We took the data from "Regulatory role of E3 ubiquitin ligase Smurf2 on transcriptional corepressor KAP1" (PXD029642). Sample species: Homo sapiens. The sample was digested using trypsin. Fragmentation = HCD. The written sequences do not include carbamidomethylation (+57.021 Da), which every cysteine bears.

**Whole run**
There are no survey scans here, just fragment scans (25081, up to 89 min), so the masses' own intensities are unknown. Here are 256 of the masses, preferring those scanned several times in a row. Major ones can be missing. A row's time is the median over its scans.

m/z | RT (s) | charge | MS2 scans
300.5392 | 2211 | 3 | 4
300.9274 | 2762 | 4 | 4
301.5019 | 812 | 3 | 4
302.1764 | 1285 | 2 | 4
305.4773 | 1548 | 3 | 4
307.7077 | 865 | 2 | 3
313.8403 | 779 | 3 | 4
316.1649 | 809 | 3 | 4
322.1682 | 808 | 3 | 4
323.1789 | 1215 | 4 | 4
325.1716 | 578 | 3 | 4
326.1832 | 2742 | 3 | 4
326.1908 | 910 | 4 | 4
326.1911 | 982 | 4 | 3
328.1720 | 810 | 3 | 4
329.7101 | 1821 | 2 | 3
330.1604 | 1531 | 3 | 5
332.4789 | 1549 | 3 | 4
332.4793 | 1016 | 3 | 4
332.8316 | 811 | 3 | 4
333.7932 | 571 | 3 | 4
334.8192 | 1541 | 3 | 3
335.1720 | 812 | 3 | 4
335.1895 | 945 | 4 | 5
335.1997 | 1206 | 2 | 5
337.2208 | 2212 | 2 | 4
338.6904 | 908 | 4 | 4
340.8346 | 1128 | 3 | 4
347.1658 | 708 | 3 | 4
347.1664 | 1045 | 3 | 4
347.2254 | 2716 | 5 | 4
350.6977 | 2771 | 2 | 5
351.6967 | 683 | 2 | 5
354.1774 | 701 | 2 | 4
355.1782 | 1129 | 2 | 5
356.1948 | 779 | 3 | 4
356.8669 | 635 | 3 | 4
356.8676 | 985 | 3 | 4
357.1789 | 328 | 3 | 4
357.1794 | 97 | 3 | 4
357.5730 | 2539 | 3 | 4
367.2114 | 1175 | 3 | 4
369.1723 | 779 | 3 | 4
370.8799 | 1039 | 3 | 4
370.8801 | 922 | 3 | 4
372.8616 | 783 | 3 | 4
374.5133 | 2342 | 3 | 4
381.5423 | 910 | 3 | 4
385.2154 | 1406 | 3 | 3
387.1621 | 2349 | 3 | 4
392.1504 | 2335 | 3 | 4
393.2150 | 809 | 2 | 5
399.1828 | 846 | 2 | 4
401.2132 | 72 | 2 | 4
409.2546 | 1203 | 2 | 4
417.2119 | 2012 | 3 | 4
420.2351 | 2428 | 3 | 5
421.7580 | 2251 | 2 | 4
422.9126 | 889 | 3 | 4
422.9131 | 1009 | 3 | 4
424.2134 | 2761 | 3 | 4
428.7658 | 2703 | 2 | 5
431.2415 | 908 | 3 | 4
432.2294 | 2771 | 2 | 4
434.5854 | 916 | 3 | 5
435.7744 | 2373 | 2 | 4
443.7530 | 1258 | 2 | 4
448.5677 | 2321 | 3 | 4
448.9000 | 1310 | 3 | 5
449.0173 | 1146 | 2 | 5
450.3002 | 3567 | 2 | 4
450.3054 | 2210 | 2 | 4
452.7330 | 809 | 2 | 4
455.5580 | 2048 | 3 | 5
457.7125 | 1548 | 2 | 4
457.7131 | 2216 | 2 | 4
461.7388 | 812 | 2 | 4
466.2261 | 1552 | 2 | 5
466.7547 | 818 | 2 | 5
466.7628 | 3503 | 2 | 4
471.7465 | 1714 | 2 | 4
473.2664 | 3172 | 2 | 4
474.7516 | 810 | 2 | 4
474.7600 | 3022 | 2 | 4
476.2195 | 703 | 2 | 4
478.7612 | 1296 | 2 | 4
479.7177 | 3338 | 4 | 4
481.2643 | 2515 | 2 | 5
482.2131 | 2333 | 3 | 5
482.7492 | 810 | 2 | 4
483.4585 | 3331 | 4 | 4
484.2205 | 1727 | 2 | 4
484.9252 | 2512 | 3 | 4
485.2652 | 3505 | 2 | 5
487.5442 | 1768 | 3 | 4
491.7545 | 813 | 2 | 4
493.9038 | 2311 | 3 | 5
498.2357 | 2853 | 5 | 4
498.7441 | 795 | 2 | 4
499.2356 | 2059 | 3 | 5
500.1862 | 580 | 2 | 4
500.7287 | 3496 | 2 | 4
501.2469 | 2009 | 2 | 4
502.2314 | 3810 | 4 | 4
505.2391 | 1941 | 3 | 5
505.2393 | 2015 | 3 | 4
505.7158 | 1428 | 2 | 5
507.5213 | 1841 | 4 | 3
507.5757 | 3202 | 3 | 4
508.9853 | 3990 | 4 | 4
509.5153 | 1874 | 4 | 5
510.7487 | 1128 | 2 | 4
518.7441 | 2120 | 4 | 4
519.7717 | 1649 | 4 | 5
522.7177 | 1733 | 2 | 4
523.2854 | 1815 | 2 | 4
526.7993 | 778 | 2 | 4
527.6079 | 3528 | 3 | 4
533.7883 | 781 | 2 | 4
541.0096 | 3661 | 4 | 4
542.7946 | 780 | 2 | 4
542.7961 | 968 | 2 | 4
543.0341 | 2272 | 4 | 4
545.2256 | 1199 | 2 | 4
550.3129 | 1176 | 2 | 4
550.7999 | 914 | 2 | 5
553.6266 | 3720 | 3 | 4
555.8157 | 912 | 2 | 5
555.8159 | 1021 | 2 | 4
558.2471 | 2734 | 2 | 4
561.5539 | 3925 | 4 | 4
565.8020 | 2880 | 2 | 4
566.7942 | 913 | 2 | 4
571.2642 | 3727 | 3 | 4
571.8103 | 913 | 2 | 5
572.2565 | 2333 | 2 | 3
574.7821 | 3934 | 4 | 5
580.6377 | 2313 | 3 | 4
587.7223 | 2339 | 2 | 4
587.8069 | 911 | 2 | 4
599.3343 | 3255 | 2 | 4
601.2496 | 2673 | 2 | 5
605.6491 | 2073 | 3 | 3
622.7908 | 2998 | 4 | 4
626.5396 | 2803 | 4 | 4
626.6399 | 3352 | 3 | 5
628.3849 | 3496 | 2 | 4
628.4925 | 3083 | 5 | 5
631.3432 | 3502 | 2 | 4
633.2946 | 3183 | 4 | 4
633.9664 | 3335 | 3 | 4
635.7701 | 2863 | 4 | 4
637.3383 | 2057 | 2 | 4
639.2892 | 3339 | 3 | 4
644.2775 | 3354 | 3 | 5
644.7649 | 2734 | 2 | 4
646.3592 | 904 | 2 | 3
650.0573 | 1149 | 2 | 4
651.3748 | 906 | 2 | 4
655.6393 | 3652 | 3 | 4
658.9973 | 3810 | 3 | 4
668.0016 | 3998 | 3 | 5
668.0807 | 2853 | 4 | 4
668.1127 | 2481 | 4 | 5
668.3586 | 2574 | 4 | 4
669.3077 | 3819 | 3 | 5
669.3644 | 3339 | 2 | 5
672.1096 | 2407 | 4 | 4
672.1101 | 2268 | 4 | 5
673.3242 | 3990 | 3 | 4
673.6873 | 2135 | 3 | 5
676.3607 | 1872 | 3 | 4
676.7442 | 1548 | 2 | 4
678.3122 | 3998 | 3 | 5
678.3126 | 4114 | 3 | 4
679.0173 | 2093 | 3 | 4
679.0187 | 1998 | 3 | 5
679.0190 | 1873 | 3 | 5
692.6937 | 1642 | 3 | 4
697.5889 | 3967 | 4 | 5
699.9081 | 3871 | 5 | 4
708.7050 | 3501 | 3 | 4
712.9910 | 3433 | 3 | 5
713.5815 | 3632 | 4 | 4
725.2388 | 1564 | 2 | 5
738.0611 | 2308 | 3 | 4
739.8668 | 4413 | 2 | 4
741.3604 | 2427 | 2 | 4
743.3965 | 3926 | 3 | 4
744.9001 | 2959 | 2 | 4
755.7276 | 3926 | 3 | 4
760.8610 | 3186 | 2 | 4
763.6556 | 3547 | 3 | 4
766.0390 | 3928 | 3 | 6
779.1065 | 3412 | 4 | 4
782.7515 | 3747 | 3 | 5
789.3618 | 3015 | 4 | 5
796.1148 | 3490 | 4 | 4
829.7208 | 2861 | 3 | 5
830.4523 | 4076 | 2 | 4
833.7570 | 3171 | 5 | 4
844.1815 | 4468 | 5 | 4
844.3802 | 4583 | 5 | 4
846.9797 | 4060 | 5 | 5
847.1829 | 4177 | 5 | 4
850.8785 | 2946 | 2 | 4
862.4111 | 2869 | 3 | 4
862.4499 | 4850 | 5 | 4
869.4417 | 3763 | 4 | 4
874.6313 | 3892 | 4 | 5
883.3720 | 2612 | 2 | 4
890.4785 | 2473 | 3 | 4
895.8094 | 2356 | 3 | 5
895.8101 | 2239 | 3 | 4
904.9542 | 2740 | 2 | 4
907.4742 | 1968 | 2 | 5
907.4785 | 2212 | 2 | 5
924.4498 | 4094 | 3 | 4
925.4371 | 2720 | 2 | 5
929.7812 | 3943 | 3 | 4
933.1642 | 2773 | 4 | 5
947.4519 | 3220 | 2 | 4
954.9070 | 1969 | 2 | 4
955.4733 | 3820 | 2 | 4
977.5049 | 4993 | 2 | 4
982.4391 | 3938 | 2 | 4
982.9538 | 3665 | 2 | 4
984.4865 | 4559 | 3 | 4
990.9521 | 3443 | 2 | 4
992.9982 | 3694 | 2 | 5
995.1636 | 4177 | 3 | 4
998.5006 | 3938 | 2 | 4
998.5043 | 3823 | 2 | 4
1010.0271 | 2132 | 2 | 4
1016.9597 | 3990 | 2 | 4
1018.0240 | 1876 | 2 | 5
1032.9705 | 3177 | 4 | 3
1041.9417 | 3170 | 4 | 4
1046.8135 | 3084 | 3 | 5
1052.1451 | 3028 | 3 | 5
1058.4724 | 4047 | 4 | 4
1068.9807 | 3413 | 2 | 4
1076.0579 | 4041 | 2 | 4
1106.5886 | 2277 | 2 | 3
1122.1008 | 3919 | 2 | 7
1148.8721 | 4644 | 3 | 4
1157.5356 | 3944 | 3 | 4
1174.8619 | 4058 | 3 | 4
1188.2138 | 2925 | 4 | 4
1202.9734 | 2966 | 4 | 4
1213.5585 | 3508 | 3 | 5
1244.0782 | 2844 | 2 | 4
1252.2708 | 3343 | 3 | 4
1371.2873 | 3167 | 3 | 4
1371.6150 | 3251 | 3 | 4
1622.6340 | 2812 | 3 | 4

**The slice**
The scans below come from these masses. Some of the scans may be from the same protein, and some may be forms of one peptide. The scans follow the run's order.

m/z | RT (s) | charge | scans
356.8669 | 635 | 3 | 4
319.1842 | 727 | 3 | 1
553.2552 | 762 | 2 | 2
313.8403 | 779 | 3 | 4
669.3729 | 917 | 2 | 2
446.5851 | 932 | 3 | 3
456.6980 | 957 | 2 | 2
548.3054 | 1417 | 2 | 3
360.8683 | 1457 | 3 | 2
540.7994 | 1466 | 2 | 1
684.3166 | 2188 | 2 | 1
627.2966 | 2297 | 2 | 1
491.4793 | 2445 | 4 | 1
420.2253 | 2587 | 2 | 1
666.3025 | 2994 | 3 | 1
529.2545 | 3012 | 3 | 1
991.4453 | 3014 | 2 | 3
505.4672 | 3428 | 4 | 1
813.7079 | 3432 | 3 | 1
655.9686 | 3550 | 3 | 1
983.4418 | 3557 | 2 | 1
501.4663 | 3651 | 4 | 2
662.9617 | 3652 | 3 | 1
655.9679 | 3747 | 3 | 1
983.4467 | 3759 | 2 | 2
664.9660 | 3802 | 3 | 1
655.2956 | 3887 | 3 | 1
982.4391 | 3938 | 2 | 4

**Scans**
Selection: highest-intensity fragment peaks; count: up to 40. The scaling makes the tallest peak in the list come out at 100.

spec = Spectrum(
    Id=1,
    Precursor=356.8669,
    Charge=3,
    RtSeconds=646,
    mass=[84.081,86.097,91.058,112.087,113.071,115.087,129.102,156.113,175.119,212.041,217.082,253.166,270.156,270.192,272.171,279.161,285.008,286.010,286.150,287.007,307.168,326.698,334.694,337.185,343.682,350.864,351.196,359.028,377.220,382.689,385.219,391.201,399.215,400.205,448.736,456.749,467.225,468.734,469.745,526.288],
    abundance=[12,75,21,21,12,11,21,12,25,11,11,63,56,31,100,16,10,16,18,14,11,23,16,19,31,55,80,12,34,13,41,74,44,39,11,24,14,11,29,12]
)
Proposed peptides: {"LRP[Oxidation]EREPR": "high"}
Assignments: {"L/I immonium": 86.097, "R-NH3 immonium": 112.087, "y1": 175.119, "b2-NH3": 253.166, "y4-H2O++": 270.156, "b2": 270.192, "y2": 272.171, "y4++": 279.161, "int. ER": 286.150, "b5++": 334.694, "y5++": 343.682, "p-H2O+++": 350.864, "p-NH3+++": 351.196, "y6-H2O++": 391.201, "b6++": 399.215, "y6++": 400.205, "y7-NH3++": 469.745}

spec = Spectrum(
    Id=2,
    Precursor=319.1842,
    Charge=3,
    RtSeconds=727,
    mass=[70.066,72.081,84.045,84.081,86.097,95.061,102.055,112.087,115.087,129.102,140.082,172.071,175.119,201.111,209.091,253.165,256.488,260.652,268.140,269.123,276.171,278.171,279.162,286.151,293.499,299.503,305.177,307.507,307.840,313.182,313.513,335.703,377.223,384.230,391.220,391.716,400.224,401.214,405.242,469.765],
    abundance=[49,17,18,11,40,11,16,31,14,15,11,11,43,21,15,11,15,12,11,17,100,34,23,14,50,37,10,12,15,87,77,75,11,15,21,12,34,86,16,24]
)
Proposed peptides: {"ERLRPER": "high"}
Assignments: {"P immonium": 70.066, "E-H2O immonium": 84.045, "L/I immonium": 86.097, "a1": 102.055, "R-NH3 immonium": 112.087, "y1": 175.119, "y3++": 201.111, "b2-H2O": 268.140, "b2-NH3": 269.123, "y6+++": 276.171, "b4++": 278.171, "y4++": 279.162, "b2": 286.151, "p-H2O+++": 313.182, "p-NH3+++": 313.513, "y5++": 335.703, "b6++": 391.220, "y3": 401.214, "y6-NH3++": 405.242}

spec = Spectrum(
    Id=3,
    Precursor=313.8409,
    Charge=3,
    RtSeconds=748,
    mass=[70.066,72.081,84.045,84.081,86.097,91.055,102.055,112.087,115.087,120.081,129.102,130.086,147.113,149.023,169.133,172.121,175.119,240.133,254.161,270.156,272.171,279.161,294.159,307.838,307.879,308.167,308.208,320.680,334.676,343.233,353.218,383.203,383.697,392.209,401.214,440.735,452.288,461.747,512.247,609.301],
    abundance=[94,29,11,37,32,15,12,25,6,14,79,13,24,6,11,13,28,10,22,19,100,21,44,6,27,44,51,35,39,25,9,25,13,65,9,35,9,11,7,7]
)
Against scan 1, the neutral mass is about 129.08 Da lighter. Recurring here: scan 1's y1, y2 and y4++. Moved by the same mass, divided by the ion's charge: scan 1's b5++ to 270.156 (b4++ here), b6++ to 334.676 (b5++ here).
Proposed peptides: {"RPEREPR": "very high"}
Assignments: {"P immonium": 70.066, "E-H2O immonium": 84.045, "E immonium": 102.055, "R-NH3 immonium": 112.087, "y1": 175.119, "b2": 254.161, "b4++": 270.156, "y2": 272.171, "y4++": 279.161, "p-H2O+++": 307.838, "p-NH3+++": 308.167, "b5++": 334.676, "b3": 383.203, "y6-NH3++": 383.697, "y6++": 392.209, "y3": 401.214, "int. PERE": 512.247, "int. PEREP": 609.301}

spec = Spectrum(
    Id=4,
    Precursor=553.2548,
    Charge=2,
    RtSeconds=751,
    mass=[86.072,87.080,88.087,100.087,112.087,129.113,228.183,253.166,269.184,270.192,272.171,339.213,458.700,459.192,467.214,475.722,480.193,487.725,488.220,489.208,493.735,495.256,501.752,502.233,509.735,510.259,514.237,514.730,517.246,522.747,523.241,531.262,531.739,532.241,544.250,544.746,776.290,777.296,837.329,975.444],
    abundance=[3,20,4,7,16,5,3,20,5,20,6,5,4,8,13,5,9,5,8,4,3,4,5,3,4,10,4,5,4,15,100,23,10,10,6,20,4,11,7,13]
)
Proposed peptides: {"LRPEREPR with an iron(III) ion in place of three protons (+52.911 Da); the site is not settled": "very low"}
Assignments: {"R-NH3 immonium": 112.087, "R immonium": 129.113, "b2-NH3": 253.166, "b2": 270.192, "y2": 272.171, "p-H2O++": 544.250, "p-NH3++": 544.746}

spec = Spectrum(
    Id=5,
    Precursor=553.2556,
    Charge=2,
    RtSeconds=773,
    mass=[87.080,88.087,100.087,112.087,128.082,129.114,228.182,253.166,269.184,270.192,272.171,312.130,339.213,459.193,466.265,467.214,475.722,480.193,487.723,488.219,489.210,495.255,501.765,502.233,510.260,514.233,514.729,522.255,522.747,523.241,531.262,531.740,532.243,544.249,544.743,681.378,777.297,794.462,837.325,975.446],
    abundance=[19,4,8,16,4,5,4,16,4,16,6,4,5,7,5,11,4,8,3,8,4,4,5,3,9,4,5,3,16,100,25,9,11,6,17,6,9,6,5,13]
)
Proposed peptides: {"LRPEREPR, carrying an iron(III) ion in place of three protons (+52.911 Da) at an undetermined site": "very low"}
Assignments: {"R-NH3 immonium": 112.087, "R immonium": 129.114, "b2-NH3": 253.166, "b2": 270.192, "y2": 272.171, "p-H2O++": 544.249, "p-NH3++": 544.743}

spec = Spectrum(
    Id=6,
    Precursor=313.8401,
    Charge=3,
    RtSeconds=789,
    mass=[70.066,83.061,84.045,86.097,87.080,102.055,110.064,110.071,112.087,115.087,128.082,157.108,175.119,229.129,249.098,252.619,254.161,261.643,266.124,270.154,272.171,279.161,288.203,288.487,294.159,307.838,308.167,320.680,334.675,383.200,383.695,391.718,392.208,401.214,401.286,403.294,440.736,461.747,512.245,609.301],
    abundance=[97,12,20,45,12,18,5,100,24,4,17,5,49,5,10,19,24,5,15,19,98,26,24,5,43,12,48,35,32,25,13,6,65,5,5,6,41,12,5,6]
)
Same precursor as scan 3. The peaks in common include scan 3's b3, b4++, b5++, y1, y2, y3, y4++ and y6++.
Proposed peptides: {"RPEREPR": "very high"}
Assignments: {"P immonium": 70.066, "E-H2O immonium": 84.045, "E immonium": 102.055, "R-NH3 immonium": 112.087, "y1-H2O": 157.108, "y1": 175.119, "b2": 254.161, "b4-NH3++": 261.643, "b4++": 270.154, "y2": 272.171, "y4++": 279.161, "p-H2O+++": 307.838, "p-NH3+++": 308.167, "b5++": 334.675, "b3": 383.200, "y6-NH3++": 383.695, "y6++": 392.208, "y3": 401.214, "int. PERE": 512.245, "int. PEREP": 609.301}

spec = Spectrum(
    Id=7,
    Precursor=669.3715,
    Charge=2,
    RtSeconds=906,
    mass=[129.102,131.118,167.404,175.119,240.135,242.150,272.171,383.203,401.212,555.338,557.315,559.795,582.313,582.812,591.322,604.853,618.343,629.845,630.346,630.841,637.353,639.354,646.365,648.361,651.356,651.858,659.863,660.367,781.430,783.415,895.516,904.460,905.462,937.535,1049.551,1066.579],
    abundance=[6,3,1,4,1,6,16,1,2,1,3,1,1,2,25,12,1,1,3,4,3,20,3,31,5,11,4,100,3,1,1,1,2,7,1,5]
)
Relative to scan 2, this peptide measures about 382.20 Da heavier. Shared peaks include scan 2's y1. Moved by the same mass, divided by the ion's charge: scan 2's b6++ to 582.313 (b9++ here), y3 to 783.415 (y6 here).
Proposed peptides: {"ERLRPEREPR": "very high"}
Assignments: {"y1": 175.119, "y2": 272.171, "y3-H2O": 383.203, "y3": 401.212, "b4": 555.338, "y4": 557.315, "b9++": 582.313, "b9++ iso1": 582.812, "y9++": 604.853, "p-H2O++": 660.367, "b6": 781.430, "y6": 783.415, "b7": 937.535, "b8-NH3": 1049.551, "b8": 1066.579}

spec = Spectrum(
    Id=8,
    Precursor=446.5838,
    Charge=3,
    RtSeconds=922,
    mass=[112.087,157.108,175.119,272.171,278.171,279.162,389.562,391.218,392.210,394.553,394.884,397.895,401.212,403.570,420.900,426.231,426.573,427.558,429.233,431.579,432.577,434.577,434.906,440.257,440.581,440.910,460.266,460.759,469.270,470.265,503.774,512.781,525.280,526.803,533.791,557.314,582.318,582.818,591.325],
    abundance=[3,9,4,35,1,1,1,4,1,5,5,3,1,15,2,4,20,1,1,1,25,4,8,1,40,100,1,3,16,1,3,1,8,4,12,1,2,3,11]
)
Same neutral mass as scan 7, at another charge and at about the same time. The peaks in common include that scan's b9++, y1, y2, y3 and y4.
Proposed peptides: {"ERLRPEREPR": "very high"}
Assignments: {"R-NH3 immonium": 112.087, "y1-H2O": 157.108, "y1": 175.119, "y2": 272.171, "b4++": 278.171, "y4++": 279.162, "b6++": 391.218, "y6++": 392.210, "y3": 401.212, "y9+++": 403.570, "p-H2O+++": 440.581, "p-NH3+++": 440.910, "b7-H2O++": 460.266, "b7-NH3++": 460.759, "b7++": 469.270, "y7++": 470.265, "b8-NH3++": 525.280, "y8++": 526.803, "b8++": 533.791, "y4": 557.314, "b9++": 582.318}

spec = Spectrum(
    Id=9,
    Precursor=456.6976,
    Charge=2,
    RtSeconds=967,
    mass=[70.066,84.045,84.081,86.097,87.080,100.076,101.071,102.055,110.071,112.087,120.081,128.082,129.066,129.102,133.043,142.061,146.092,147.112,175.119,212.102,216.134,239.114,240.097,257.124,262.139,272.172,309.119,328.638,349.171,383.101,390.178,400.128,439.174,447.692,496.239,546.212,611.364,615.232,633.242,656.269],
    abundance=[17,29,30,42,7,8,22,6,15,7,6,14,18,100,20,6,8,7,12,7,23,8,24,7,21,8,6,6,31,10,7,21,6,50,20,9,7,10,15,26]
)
Proposed peptides: {"QQCFSKD": "very high"}
Assignments: {"Q-NH3 immonium": 84.045, "K-NH3 immonium": 84.081, "a1": 101.071, "F immonium": 120.081, "C(cam) immonium": 133.043, "b2-H2O": 239.114, "b2-NH3": 240.097, "b2": 257.124, "y2": 262.139, "y5++": 328.638, "y3": 349.171, "b6++": 390.178, "b3-NH3": 400.128, "p-H2O++": 447.692, "y4": 496.239, "b4-H2O": 546.212, "b5-H2O": 633.242, "y5": 656.269}

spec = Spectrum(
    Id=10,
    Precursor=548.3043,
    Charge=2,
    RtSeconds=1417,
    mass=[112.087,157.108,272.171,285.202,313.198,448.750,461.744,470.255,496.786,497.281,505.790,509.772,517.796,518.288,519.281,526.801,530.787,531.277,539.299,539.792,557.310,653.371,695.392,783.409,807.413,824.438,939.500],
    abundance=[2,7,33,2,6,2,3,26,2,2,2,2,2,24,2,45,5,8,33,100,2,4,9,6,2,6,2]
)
Compared with scan 3, the neutral mass is about 156.09 Da heavier. The peaks in common include that scan's y2. Shifted by that mass, divided by the ion's charge: scan 3's b3 to 539.299 (b4 here), y3 to 557.310 (y4 here), y6++ to 470.255 (y7++ here).
Proposed peptides: {"[Carbamyl]-LRPEREPR": "high"}
Assignments: {"R-NH3 immonium": 112.087, "y1-H2O": 157.108, "y2": 272.171, "a2": 285.202, "b2": 313.198, "y7-NH3++": 461.744, "y7++": 470.255, "b4": 539.299, "p-NH3++": 539.792, "y4": 557.310, "b5": 695.392, "y6": 783.409, "b6-NH3": 807.413, "b6": 824.438, "y7": 939.500}

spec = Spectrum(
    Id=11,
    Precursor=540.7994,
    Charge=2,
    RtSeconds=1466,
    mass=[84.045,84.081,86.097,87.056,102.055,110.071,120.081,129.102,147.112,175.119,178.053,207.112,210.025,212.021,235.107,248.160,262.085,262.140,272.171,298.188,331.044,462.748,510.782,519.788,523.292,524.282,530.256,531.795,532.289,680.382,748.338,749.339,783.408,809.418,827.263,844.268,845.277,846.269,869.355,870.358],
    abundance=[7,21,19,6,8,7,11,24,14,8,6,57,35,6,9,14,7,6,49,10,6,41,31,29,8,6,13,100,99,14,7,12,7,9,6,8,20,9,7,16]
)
Compared with scan 10, the neutral mass is about 15.01 Da lighter. The peaks in common include that scan's y2 and y6. Moved by the same mass: that scan's b2 to 298.188, b4 to 524.282, b5 to 680.382, b6 to 809.418.
Proposed peptides: {"[Formyl]-LRPEREPR": "high"}
Assignments: {"E-H2O immonium": 84.045, "L/I immonium": 86.097, "E immonium": 102.055, "y1": 175.119, "y2": 272.171, "b2": 298.188, "b4": 524.282, "p-H2O++": 531.795, "p-NH3++": 532.289, "b5": 680.382, "y6": 783.408, "b6": 809.418}

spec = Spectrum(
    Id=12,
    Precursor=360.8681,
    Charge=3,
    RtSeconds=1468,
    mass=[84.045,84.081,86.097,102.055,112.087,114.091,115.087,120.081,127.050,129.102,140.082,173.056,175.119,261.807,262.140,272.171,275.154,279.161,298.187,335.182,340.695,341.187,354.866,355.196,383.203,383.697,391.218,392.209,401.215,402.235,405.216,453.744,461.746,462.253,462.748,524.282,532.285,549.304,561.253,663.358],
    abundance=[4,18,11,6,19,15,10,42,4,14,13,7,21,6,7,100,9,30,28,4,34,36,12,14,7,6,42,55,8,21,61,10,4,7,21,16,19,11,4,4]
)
The same neutral mass as scan 11, in a different charge state and at about the same time. Recurring here: scan 11's b2, b4, y1 and y2.
Proposed peptides: {"[Formyl]-LRPEREPR": "high"}
Assignments: {"E-H2O immonium": 84.045, "L/I immonium": 86.097, "E immonium": 102.055, "R-NH3 immonium": 112.087, "a1": 114.091, "y1": 175.119, "y6+++": 261.807, "y2": 272.171, "y4++": 279.161, "b2": 298.187, "b5++": 340.695, "p-H2O+++": 354.866, "p-NH3+++": 355.196, "y3-H2O": 383.203, "y6-NH3++": 383.697, "y6++": 392.209, "y3": 401.215, "b6++": 405.216, "b7++": 453.744, "y7-NH3++": 461.746, "b4": 524.282, "b5-NH3": 663.358}

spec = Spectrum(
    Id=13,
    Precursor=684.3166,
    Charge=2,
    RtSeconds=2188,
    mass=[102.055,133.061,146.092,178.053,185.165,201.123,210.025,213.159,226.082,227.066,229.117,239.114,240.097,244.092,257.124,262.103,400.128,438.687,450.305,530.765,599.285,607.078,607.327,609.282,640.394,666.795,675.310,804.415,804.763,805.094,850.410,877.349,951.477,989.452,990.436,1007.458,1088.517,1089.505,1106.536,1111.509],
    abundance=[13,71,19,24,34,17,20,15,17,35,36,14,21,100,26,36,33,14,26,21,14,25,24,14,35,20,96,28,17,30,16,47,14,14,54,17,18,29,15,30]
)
Against scan 9, this peptide measures about 455.24 Da heavier. The peaks in common include scan 9's b2. Shifted by that mass: scan 9's y3 to 804.415 (y7 here), y4 to 951.477 (y8 here), y5 to 1111.509 (y9 here).
Proposed peptides: {"QQCFSKDIVEN": "very high"}
Assignments: {"E immonium": 102.055, "y1": 133.061, "int. IV-CO": 185.165, "int. DI-CO": 201.123, "int. IV": 213.159, "int. DI": 229.117, "b2-H2O": 239.114, "b2-NH3": 240.097, "y2-H2O": 244.092, "b2": 257.124, "y2": 262.103, "b3-NH3": 400.128, "b7-H2O++": 438.687, "b10-H2O++": 609.282, "p-H2O++": 675.310, "y7": 804.415, "b7-NH3": 877.349, "y8": 951.477, "b8-H2O": 989.452, "b8-NH3": 990.436, "b8": 1007.458, "b9-H2O": 1088.517, "b9-NH3": 1089.505, "b9": 1106.536, "y9": 1111.509}

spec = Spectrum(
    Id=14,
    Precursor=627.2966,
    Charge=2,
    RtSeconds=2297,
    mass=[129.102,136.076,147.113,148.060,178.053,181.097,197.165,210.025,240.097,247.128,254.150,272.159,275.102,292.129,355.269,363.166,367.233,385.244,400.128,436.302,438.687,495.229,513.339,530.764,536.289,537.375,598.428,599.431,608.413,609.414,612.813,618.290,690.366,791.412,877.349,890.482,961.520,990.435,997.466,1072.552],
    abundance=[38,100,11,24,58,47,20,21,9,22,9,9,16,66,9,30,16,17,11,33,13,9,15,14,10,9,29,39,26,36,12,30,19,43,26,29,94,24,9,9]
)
Relative to scan 13, this peptide measures about 114.04 Da lighter. Moved by the same mass: scan 13's y2 to 148.060 (y1 here), y7 to 690.366 (y6 here), y9 to 997.466 (y8 here).
Proposed peptides: {"QQCFSKDIVE": "high"}
Assignments: {"y1": 148.060, "b2-NH3": 240.097, "y2": 247.128, "b3-NH3": 400.128, "b7-H2O++": 438.687, "b8-H2O++": 495.229, "p-H2O++": 618.290, "y6": 690.366, "b7-NH3": 877.349, "b8-NH3": 990.435, "y8": 997.466}

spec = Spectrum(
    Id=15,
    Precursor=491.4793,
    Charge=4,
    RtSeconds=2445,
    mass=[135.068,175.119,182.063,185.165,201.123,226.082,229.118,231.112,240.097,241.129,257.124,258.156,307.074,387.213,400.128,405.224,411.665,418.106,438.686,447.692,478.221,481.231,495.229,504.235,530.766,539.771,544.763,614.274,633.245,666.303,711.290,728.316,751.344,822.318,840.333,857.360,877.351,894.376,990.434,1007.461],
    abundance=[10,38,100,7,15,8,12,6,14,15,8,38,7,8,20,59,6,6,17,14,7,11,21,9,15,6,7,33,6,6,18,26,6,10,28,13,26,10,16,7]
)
Proposed peptides: none found

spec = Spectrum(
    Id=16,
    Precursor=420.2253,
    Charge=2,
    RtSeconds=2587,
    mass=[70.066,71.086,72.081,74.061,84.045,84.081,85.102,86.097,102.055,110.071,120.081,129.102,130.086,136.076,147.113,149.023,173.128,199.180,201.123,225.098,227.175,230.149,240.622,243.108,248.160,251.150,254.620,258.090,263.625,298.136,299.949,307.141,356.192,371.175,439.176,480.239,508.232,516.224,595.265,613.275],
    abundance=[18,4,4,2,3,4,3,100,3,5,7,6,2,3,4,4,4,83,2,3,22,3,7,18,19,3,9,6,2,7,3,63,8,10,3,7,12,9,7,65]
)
Proposed peptides: {"LLPCLHS": "high"}
Assignments: {"P immonium": 70.066, "L/I immonium": 86.097, "H immonium": 110.071, "a2": 199.180, "y2-H2O": 225.098, "b2": 227.175, "y2": 243.108, "int. LH": 251.150, "int. PC": 258.090, "y5-H2O++": 298.136, "y5++": 307.141, "y3": 356.192, "int. LPC": 371.175, "int. PCLH": 508.232, "y4": 516.224, "y5-H2O": 595.265, "y5": 613.275}

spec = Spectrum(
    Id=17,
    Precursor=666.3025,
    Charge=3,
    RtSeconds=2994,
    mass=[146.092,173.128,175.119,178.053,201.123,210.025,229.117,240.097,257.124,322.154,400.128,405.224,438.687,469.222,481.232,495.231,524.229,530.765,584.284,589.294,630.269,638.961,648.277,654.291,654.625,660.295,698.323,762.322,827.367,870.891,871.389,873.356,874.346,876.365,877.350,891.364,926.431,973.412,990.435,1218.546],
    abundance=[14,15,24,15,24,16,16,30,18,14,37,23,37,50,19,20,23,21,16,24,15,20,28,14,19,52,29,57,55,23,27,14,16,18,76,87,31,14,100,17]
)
Relative to scan 13, the neutral mass is about 629.27 Da heavier. Recurring here: that scan's b2. Shifted by that mass: scan 13's y1 to 762.322 (y5 here), y2 to 891.364 (y6 here).
Proposed peptides: {"QQCFSKDIVENYFM[Dioxidation]R": "high"}
Assignments: {"y1": 175.119, "int. DI-CO": 201.123, "int. DI": 229.117, "b2-NH3": 240.097, "b2": 257.124, "b3-NH3": 400.128, "b7-H2O++": 438.687, "b8-H2O++": 495.231, "y4-H2O": 630.269, "y4": 648.277, "p-H2O+++": 660.295, "y5": 762.322, "y13++": 870.891, "y13++ iso1": 871.389, "y6-H2O": 873.356, "y6-NH3": 874.346, "b7-H2O": 876.365, "b7-NH3": 877.350, "y6": 891.364, "y7-NH3": 973.412, "y7": 990.435, "y9": 1218.546}

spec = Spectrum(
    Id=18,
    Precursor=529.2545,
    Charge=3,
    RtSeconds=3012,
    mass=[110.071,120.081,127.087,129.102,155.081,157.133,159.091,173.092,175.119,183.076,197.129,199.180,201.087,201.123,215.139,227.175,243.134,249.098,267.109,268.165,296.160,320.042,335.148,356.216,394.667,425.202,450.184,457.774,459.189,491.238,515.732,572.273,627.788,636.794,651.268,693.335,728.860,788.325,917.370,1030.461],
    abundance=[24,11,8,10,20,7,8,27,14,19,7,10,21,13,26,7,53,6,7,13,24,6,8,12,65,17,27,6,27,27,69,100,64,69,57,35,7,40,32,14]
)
Proposed peptides: {"EALELLEHCGVCR": "very high"}
Assignments: {"H immonium": 110.071, "a2": 173.092, "y1": 175.119, "b2-H2O": 183.076, "int. LL-CO": 199.180, "b2": 201.087, "int. LE-CO": 215.139, "int. LL": 227.175, "int. LE": 243.134, "int. EH-H2O": 249.098, "int. EH": 267.109, "b3-H2O": 296.160, "y2": 335.148, "int. LEL": 356.216, "y6++": 394.667, "b4-H2O": 425.202, "y7-H2O++": 450.184, "y7++": 459.189, "y4": 491.238, "y8++": 515.732, "y9++": 572.273, "y10-H2O++": 627.788, "y10++": 636.794, "y5": 651.268, "y11++": 693.335, "y12++": 728.860, "y6": 788.325, "y7": 917.370, "y8": 1030.461}

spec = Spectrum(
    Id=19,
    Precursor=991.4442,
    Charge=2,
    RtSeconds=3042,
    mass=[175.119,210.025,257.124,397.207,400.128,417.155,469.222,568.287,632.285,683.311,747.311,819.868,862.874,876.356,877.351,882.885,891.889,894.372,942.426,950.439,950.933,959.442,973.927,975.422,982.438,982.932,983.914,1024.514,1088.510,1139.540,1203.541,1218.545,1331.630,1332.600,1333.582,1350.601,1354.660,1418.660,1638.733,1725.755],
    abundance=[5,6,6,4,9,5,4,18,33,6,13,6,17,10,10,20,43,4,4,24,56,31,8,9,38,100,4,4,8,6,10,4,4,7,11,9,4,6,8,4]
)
Relative to scan 17, the neutral mass is about 15.01 Da lighter. The peaks in common include scan 17's b2 and y1. Moved by the same mass: scan 17's y5 to 747.311, y6 to 876.356, y7 to 975.422, y9 to 1203.541.
Proposed peptides: {"QQCFSKDIVEN[Deamidated]YFM[Oxidation]R": "very high"}
Assignments: {"y1": 175.119, "b2": 257.124, "b3-NH3": 400.128, "b3": 417.155, "y3": 469.222, "y4-CH4SO": 568.287, "y4": 632.285, "y5-CH4SO": 683.311, "y5": 747.311, "y6": 876.356, "b7-NH3": 877.351, "b7": 894.372, "p-CH4SO++": 959.442, "y7": 975.422, "p-H2O++": 982.438, "p-NH3++": 982.932, "y8-CH4SO": 1024.514, "y8": 1088.510, "y9-CH4SO": 1139.540, "y9": 1203.541, "b10-NH3": 1218.545, "y10": 1331.630, "b11-NH3": 1333.582, "b11": 1350.601, "y11-CH4SO": 1354.660, "y11": 1418.660, "y13": 1725.755}

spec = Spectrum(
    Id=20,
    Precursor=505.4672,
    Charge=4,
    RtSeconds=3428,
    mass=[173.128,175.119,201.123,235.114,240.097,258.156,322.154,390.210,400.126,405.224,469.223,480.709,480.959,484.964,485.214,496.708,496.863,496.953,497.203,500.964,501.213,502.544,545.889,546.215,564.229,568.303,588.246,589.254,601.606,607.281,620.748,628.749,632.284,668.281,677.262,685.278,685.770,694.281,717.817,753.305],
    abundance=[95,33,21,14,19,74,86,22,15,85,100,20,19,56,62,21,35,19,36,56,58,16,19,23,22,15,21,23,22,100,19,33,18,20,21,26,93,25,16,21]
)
Against scan 19, the neutral mass is about 36.97 Da heavier. Recurring here: scan 19's y1, y3 and y4.
Proposed peptides: {"QQCFSKDIVENYFM[Oxidation]R and a calcium ion in place of two protons (+37.947 Da), position not fixed by the fragments": "high"}
Assignments: {"y1": 175.119, "y3++": 235.114, "b2-NH3": 240.097, "y2-CH4SO": 258.156, "y2": 322.154, "b3-NH3": 400.126, "y3-CH4SO": 405.224, "y3": 469.223, "p-H2O++++": 500.964, "p-NH3++++": 501.213, "b4-H2O": 546.215, "y13+++": 588.246, "y9++": 620.748, "b10-NH3++": 628.749, "y4": 632.284, "b11-H2O++": 685.278, "b11-NH3++": 685.770, "b11++": 694.281}

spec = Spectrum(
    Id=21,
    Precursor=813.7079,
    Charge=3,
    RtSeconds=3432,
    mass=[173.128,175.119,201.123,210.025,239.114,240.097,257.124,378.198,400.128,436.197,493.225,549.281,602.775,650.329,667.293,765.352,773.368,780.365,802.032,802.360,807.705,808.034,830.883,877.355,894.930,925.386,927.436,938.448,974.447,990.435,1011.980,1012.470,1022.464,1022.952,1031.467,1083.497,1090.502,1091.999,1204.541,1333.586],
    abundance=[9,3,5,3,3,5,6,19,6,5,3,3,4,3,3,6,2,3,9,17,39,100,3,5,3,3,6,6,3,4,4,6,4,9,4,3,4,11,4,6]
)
Against scan 13, the neutral mass is about 1071.48 Da heavier. The peaks in common include scan 13's b2. Shifted by that mass: that scan's y1 to 1204.541 (y10 here), y2 to 1333.586 (y11 here).
Proposed peptides: {"QQCFSKDIVENYFMRDSGSK": "very high"}
Assignments: {"b2-H2O": 239.114, "b2-NH3": 240.097, "b2": 257.124, "y4": 378.198, "b3-NH3": 400.128, "y5": 493.225, "y10++": 602.775, "y11++": 667.293, "y13++": 773.368, "y7": 780.365, "p-H2O+++": 807.705, "p-NH3+++": 808.034, "y14++": 830.883, "b7-NH3": 877.355, "y15++": 894.930, "y8": 927.436, "y16++": 938.448, "b8-NH3": 990.435, "y17++": 1011.980, "b16-H2O++": 1022.464, "b16-NH3++": 1022.952, "b16++": 1031.467, "y9": 1090.502, "y18++": 1091.999, "y10": 1204.541, "y11": 1333.586}

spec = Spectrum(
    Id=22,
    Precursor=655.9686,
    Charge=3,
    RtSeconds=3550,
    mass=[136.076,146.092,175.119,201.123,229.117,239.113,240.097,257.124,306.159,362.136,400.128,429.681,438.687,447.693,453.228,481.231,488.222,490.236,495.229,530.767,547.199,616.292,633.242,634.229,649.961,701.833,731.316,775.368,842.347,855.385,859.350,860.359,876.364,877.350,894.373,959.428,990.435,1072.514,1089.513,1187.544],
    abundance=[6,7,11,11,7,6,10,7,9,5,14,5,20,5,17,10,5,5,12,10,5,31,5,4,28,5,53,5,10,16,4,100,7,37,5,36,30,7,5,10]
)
Relative to scan 19, this peptide measures about 15.99 Da lighter. The peaks in common include that scan's b2, b7 and y1. Shifted by that mass: that scan's y3 to 453.228, y4 to 616.292, y5 to 731.316, y6 to 860.359, y7 to 959.428.
Proposed peptides: {"QQCFSKDIVEN[Deamidated]YFMR": "very high"}
Assignments: {"Y immonium": 136.076, "y1": 175.119, "int. DI-CO": 201.123, "int. DI": 229.117, "b2-H2O": 239.113, "b2-NH3": 240.097, "b2": 257.124, "y2": 306.159, "b3-NH3": 400.128, "b7-H2O++": 438.687, "b7++": 447.693, "y3": 453.228, "b8-H2O++": 495.229, "b4-NH3": 547.199, "y4": 616.292, "b5-H2O": 633.242, "b5-NH3": 634.229, "p-H2O+++": 649.961, "y11++": 701.833, "y5": 731.316, "y12++": 775.368, "y6-H2O": 842.347, "y13++": 855.385, "y6": 860.359, "b7-H2O": 876.364, "b7-NH3": 877.350, "b7": 894.373, "y7": 959.428, "b8-NH3": 990.435, "y8": 1072.514, "y9": 1187.544}

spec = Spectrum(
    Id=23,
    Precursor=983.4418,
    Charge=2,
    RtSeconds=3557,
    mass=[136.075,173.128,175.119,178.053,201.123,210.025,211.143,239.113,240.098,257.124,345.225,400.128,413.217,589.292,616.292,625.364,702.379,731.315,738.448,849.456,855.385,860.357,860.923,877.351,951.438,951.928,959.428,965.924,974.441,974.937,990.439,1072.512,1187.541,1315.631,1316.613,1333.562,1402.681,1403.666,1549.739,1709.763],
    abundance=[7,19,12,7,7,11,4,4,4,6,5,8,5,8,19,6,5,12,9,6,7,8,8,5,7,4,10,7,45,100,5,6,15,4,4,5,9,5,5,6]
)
Same neutral mass as scan 22, at another charge and at about the same time. Recurring here: scan 22's y1, y4, y5, y6, y7, y8, y9 and y13++.
Proposed peptides: {"QQCFSKDIVEN[Deamidated]YFMR": "very high"}
Assignments: {"Y immonium": 136.075, "y1": 175.119, "b2-H2O": 239.113, "b2-NH3": 240.098, "b2": 257.124, "b3-NH3": 400.128, "y4": 616.292, "y5": 731.315, "y13++": 855.385, "y6": 860.357, "b7-NH3": 877.351, "y7": 959.428, "p-H2O++": 974.441, "p-NH3++": 974.937, "b8-NH3": 990.439, "y8": 1072.512, "y9": 1187.541, "y10": 1315.631, "b11-NH3": 1333.562, "y11": 1402.681, "y12": 1549.739, "y13": 1709.763}

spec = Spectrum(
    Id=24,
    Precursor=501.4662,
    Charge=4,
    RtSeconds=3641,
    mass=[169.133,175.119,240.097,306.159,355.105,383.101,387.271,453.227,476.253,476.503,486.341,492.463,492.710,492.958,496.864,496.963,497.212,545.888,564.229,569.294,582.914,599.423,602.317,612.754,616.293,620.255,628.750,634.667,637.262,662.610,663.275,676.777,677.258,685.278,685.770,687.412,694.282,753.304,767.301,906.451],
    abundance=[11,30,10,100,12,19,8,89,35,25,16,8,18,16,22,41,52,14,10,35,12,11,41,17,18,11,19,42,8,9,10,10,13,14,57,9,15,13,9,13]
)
Against scan 20, this peptide measures about 16.00 Da lighter. Recurring here: that scan's b11++ and y1. Moved by the same mass, divided by the ion's charge: that scan's y2 to 306.159, y3 to 453.227, y4 to 616.293, y9++ to 612.754, y13+++ to 582.914.
Proposed peptides: {"QQCFSKDIVENYFMR, carrying a calcium ion in place of two protons (+37.947 Da) at an undetermined site": "high"}
Assignments: {"y1": 175.119, "b2-NH3": 240.097, "y2": 306.159, "y3": 453.227, "p-H2O++++": 496.963, "p-NH3++++": 497.212, "y13+++": 582.914, "y9++": 612.754, "y4": 616.293, "b10-NH3++": 628.750, "b10++": 637.262, "b11-H2O++": 685.278, "b11-NH3++": 685.770, "b11++": 694.282, "b12-NH3++": 767.301}

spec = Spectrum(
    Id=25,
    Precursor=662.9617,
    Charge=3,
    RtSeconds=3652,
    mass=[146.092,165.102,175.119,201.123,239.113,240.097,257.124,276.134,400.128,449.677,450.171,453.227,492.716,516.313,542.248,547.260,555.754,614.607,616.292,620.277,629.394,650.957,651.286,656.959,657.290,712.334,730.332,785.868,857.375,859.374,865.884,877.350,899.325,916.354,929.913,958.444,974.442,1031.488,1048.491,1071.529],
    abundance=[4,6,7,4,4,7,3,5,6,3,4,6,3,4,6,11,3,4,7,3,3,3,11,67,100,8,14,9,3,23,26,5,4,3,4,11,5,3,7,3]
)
Against scan 17, this peptide measures about 10.02 Da lighter. The peaks in common include scan 17's b2 and y1. Moved by the same mass, divided by the ion's charge: that scan's y13++ to 865.884.
Proposed peptides: {"QQCFSKDIVENYFMR and a sodium ion in place of a proton (+21.982 Da), position not fixed by the fragments": "high"}
Assignments: {"y1": 175.119, "b2-H2O": 239.113, "b2-NH3": 240.097, "b2": 257.124, "b3-NH3": 400.128, "b7-H2O++": 449.677, "b7-NH3++": 450.171, "y3": 453.227, "b9-H2O++": 555.754, "y4": 616.292, "b10-H2O++": 620.277, "p-H2O+++": 656.959, "p-NH3+++": 657.290, "y11++": 712.334, "y5": 730.332, "y12++": 785.868, "y13-NH3++": 857.375, "y6": 859.374, "y13++": 865.884, "b7-NH3": 899.325, "b7": 916.354, "y14++": 929.913, "y7": 958.444, "y8": 1071.529}

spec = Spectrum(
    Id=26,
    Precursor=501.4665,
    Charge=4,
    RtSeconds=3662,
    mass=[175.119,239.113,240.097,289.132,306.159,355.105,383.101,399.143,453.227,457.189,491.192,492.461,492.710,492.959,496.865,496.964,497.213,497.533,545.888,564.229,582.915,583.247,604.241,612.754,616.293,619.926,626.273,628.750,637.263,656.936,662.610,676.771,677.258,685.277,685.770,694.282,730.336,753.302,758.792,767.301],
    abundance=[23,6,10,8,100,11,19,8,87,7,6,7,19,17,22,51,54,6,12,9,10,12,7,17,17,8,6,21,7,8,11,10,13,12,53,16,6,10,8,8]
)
Same precursor as scan 24 and at about the same time. A modification may sit on another residue here, which would move the fragments between the two sites. The peaks in common include scan 24's b10++, b11++, y1, y2, y3, y4, y9++ and y13+++.
Proposed peptides: {"QQCFSKDIVENYFMR, carrying a calcium ion in place of two protons (+37.947 Da) at an undetermined site": "high"}
Assignments: {"y1": 175.119, "b2-H2O": 239.113, "b2-NH3": 240.097, "y2-NH3": 289.132, "y2": 306.159, "b3-H2O": 399.143, "y3": 453.227, "p-H2O++++": 496.964, "p-NH3++++": 497.213, "b4": 564.229, "y13+++": 582.915, "y13+++ iso1": 583.247, "y9-NH3++": 604.241, "y9++": 612.754, "y4": 616.293, "b10-NH3++": 628.750, "b10++": 637.263, "b11-H2O++": 685.277, "b11-NH3++": 685.770, "b11++": 694.282, "y5": 730.336, "b12-NH3++": 767.301}

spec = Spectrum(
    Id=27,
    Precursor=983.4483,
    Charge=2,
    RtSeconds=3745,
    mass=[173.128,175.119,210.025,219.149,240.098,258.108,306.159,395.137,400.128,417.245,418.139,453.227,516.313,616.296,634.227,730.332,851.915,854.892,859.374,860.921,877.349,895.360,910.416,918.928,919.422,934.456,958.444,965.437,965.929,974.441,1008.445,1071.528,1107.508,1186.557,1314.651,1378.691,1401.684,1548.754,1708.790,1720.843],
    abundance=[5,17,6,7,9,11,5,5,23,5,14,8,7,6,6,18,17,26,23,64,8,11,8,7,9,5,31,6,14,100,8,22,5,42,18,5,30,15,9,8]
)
Same neutral mass as scan 22, in a different charge state, but 3 min later. A modification may sit on another residue here, which would move the fragments between the two sites. Shared peaks include scan 22's y1, y2, y3 and y4.
Proposed peptides: {"Q[Deamidated]QCFSKDIVENYFMR": "high", "QQ[Deamidated]CFSKDIVENYFMR": "very low"}
Positional isomers that this scan does not fully resolve.
Assignments under the best match: {"y1": 175.119, "b2-H2O": 240.098, "b2": 258.108, "y2": 306.159, "int. CFS": 395.137, "b3-H2O": 400.128, "b3": 418.139, "y3": 453.227, "y4": 616.296, "b5-H2O": 634.227, "y5": 730.332, "y13++": 854.892, "y6": 859.374, "b7-H2O": 877.349, "b7": 895.360, "y14-NH3++": 910.416, "y14++": 918.928, "y14++ iso1": 919.422, "y7": 958.444, "p-H2O++": 974.441, "b8": 1008.445, "y8": 1071.528, "b9": 1107.508, "y9": 1186.557, "y10": 1314.651, "y11": 1401.684, "y12": 1548.754, "y13": 1708.790}

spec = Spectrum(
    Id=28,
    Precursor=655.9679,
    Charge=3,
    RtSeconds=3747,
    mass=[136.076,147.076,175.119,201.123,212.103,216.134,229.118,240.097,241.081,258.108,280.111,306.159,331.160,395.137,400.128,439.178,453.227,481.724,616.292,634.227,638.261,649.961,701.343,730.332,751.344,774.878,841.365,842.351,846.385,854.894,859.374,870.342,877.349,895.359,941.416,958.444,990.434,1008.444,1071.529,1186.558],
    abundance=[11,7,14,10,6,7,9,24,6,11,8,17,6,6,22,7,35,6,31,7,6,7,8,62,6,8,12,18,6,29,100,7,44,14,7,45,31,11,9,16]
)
Same neutral mass as scan 27, in a different charge state and at about the same time. Shared peaks include that scan's y3, y4, y5, y6, y7, y8, y9 and y13++.
Proposed peptides: {"Q[Deamidated]QCFSKDIVENYFMR": "moderate", "QQ[Deamidated]CFSKDIVENYFMR": "very low"}
Positional isomers that this scan does not fully resolve.
Assignments under the best match: {"Y immonium": 136.076, "y1": 175.119, "int. DI-CO": 201.123, "int. SK": 216.134, "int. DI": 229.118, "b2-H2O": 240.097, "b2-NH3": 241.081, "b2": 258.108, "y2": 306.159, "int. SKD": 331.160, "int. CFS": 395.137, "b3-H2O": 400.128, "b7-H2O++": 439.178, "y3": 453.227, "y4": 616.292, "b5-H2O": 634.227, "p-H2O+++": 649.961, "y11++": 701.343, "y5": 730.332, "y12++": 774.878, "y6-H2O": 841.365, "y6-NH3": 842.351, "y13-NH3++": 846.385, "y13++": 854.894, "y6": 859.374, "b7-H2O": 877.349, "b7": 895.359, "y7-NH3": 941.416, "y7": 958.444, "b8-H2O": 990.434, "b8": 1008.444, "y8": 1071.529, "y9": 1186.558}

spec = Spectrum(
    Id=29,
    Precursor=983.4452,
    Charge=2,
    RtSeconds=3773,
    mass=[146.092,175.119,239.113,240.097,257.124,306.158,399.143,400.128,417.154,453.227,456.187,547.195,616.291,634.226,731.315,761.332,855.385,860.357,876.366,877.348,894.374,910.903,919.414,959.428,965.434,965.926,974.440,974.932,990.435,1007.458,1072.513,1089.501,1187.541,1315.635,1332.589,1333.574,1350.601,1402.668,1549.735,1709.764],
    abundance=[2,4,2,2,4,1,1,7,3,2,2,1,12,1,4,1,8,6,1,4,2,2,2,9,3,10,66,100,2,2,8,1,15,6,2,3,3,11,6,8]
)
Same precursor as scan 27 and at about the same time. A modification may sit on another residue here, which would move the fragments between the two sites. Recurring here: that scan's y1, y2, y3 and y4.
Proposed peptides: {"QQCFSKDIVEN[Deamidated]YFMR": "very high"}
Assignments: {"y1": 175.119, "b2-H2O": 239.113, "b2-NH3": 240.097, "b2": 257.124, "y2": 306.158, "b3-H2O": 399.143, "b3-NH3": 400.128, "b3": 417.154, "y3": 453.227, "b4-NH3": 547.195, "y4": 616.291, "b5-NH3": 634.226, "y5": 731.315, "b6-H2O": 761.332, "y13++": 855.385, "y6": 860.357, "b7-H2O": 876.366, "b7-NH3": 877.348, "b7": 894.374, "y14-NH3++": 910.903, "y14++": 919.414, "y7": 959.428, "p-H2O++": 974.440, "p-NH3++": 974.932, "b8-NH3": 990.435, "b8": 1007.458, "y8": 1072.513, "b9-NH3": 1089.501, "y9": 1187.541, "y10": 1315.635, "b11-H2O": 1332.589, "b11-NH3": 1333.574, "b11": 1350.601, "y11": 1402.668, "y12": 1549.735, "y13": 1709.764}

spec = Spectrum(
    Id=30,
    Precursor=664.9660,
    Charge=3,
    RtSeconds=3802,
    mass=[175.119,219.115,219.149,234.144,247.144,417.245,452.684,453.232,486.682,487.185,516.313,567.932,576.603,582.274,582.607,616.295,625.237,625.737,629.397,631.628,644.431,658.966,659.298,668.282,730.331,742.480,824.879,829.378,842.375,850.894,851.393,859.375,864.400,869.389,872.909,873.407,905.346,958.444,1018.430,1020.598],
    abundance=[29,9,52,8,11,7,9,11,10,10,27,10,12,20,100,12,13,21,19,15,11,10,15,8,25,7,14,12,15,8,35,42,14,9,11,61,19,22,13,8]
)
Proposed peptides: {"QQCFSK[Formyl]DIVENYFMR": "very low", "QQCFS[Formyl]KDIVENYFMR": "very low", "[Formyl]-QQCFSKDIVENYFMR": "very low"}
Positional isomers that this scan does not fully resolve.
Assignments under the best match: {"y1": 175.119, "b7-H2O++": 452.684, "y3": 453.232, "y4": 616.295, "p-H2O+++": 658.966, "p-NH3+++": 659.298, "y5": 730.331, "y6": 859.375, "b7-NH3": 905.346, "y7": 958.444, "b8-NH3": 1018.430}

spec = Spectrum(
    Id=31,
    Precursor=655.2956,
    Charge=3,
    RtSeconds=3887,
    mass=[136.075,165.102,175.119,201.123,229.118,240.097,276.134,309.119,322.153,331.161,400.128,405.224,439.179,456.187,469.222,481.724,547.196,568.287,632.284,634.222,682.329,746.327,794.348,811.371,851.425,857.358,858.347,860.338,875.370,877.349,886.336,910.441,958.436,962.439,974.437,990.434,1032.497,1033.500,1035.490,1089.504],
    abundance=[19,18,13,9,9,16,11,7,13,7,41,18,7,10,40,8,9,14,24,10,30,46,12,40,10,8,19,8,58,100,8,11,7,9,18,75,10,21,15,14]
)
Relative to scan 19, this peptide measures about 18.01 Da lighter. Shared peaks include that scan's y1, y3 and y4.
Proposed peptides: {"[Gln->pyro-Glu]-QQCFSKDIVENYFM[Oxidation]R": "very high"}
Assignments: {"Y immonium": 136.075, "y1": 175.119, "int. DI-CO": 201.123, "int. DI": 229.118, "b2": 240.097, "y2": 322.153, "int. SKD": 331.161, "b3": 400.128, "y3-CH4SO": 405.224, "b7++": 439.179, "y3": 469.222, "b4": 547.196, "y4-CH4SO": 568.287, "y4": 632.284, "b5": 634.222, "y5-CH4SO": 682.329, "y5": 746.327, "y6-CH4SO": 811.371, "y6-H2O": 857.358, "y6-NH3": 858.347, "y6": 875.370, "b7": 877.349, "y7-CH4SO": 910.441, "a8": 962.439, "y7": 974.437, "b8": 990.434, "b9": 1089.504}

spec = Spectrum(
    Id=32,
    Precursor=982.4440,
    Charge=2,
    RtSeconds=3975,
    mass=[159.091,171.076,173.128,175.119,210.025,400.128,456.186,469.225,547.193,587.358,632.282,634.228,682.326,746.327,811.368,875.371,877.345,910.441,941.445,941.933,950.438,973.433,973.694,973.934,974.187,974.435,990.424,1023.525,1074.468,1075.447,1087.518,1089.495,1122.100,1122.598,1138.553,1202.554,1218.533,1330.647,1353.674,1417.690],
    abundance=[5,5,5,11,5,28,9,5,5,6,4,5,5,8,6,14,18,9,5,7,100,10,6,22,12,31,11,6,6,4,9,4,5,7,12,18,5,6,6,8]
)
The same neutral mass as scan 31, at another charge. The peaks in common include scan 31's b8, b9, y1, y3, y4, y5, y6 and y7.
Proposed peptides: {"[Gln->pyro-Glu]-QQCFSKDIVENYFM[Oxidation]R": "high"}
Assignments: {"y1": 175.119, "b3": 400.128, "y3": 469.225, "b4": 547.193, "y4": 632.282, "b5": 634.228, "y5-CH4SO": 682.326, "y5": 746.327, "y6-CH4SO": 811.368, "y6": 875.371, "b7": 877.345, "y7-CH4SO": 910.441, "p-CH4SO++": 950.438, "p-H2O++": 973.433, "p-NH3++": 973.934, "y7": 974.435, "b8": 990.424, "y8-CH4SO": 1023.525, "y8": 1087.518, "b9": 1089.495, "y9-CH4SO": 1138.553, "y9": 1202.554, "b10": 1218.533, "y10": 1330.647, "y11-CH4SO": 1353.674, "y11": 1417.690}

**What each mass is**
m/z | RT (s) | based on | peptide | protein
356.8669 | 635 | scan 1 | LRP[Oxidation]EREPR | TRIM28
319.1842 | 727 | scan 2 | ERLRPER | TRIM28
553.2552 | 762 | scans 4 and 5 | LRPEREPR and an iron(III) ion in place of three protons (+52.911 Da), position not fixed by the fragments (only a guess) | TRIM28, if the peptide is right
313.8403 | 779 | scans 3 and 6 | RPEREPR | TRIM28
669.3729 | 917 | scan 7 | ERLRPEREPR | TRIM28
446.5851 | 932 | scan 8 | ERLRPEREPR | TRIM28
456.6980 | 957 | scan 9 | QQCFSKD | TRIM28
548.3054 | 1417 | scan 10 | [Carbamyl]-LRPEREPR | TRIM28
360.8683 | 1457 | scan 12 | [Formyl]-LRPEREPR | TRIM28
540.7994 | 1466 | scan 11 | [Formyl]-LRPEREPR | TRIM28
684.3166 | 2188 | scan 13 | QQCFSKDIVEN | TRIM28
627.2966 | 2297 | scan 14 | QQCFSKDIVE | TRIM28
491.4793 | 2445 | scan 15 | unassigned | -
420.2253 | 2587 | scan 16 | LLPCLHS | TRIM28 (or a close relative)
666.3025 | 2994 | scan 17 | QQCFSKDIVENYFM[Dioxidation]R | TRIM28
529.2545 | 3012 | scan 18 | EALELLEHCGVCR | TRIM28
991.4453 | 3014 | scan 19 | QQCFSKDIVEN[Deamidated]YFM[Oxidation]R | TRIM28
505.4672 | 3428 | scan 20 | QQCFSKDIVENYFM[Oxidation]R + a calcium ion in place of two protons (+37.947 Da) (site open) | TRIM28
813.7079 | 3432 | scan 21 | QQCFSKDIVENYFMRDSGSK | TRIM28
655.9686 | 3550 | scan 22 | QQCFSKDIVEN[Deamidated]YFMR | TRIM28
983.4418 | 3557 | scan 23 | QQCFSKDIVEN[Deamidated]YFMR | TRIM28
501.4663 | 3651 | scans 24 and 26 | QQCFSKDIVENYFMR and a calcium ion in place of two protons (+37.947 Da), position not fixed by the fragments | TRIM28
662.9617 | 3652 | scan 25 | QQCFSKDIVENYFMR plus a sodium ion in place of a proton (+21.982 Da), site not determined | TRIM28
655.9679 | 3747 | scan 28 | Q[Deamidated]QCFSKDIVENYFMR (site uncertain) | TRIM28
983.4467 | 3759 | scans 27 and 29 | QQCFSKDIVEN[Deamidated]YFMR | TRIM28
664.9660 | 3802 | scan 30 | QQCFSK[Formyl]DIVENYFMR (only a guess) | TRIM28, if the peptide is right
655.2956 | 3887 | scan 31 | [Gln->pyro-Glu]-QQCFSKDIVENYFM[Oxidation]R | TRIM28
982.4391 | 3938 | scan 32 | [Gln->pyro-Glu]-QQCFSKDIVENYFM[Oxidation]R | TRIM28

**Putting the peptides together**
- Scans 1, 2, 3, 6, 7, 8, 9, 10, 11, 12, 13, 14, 16, 17, 18, 19, 20, 21, 22, 23, 24, 25, 26, 27, 28, 29, 31 and 32: 11 peptides of Transcription intermediary factor 1-beta (TRIM28, Q13263). These scans cover residues 57-86 and 122-141 of its 835 residues. 1 of the peptides could also come from a close relative. Scans 4, 5 and 30 may belong here too.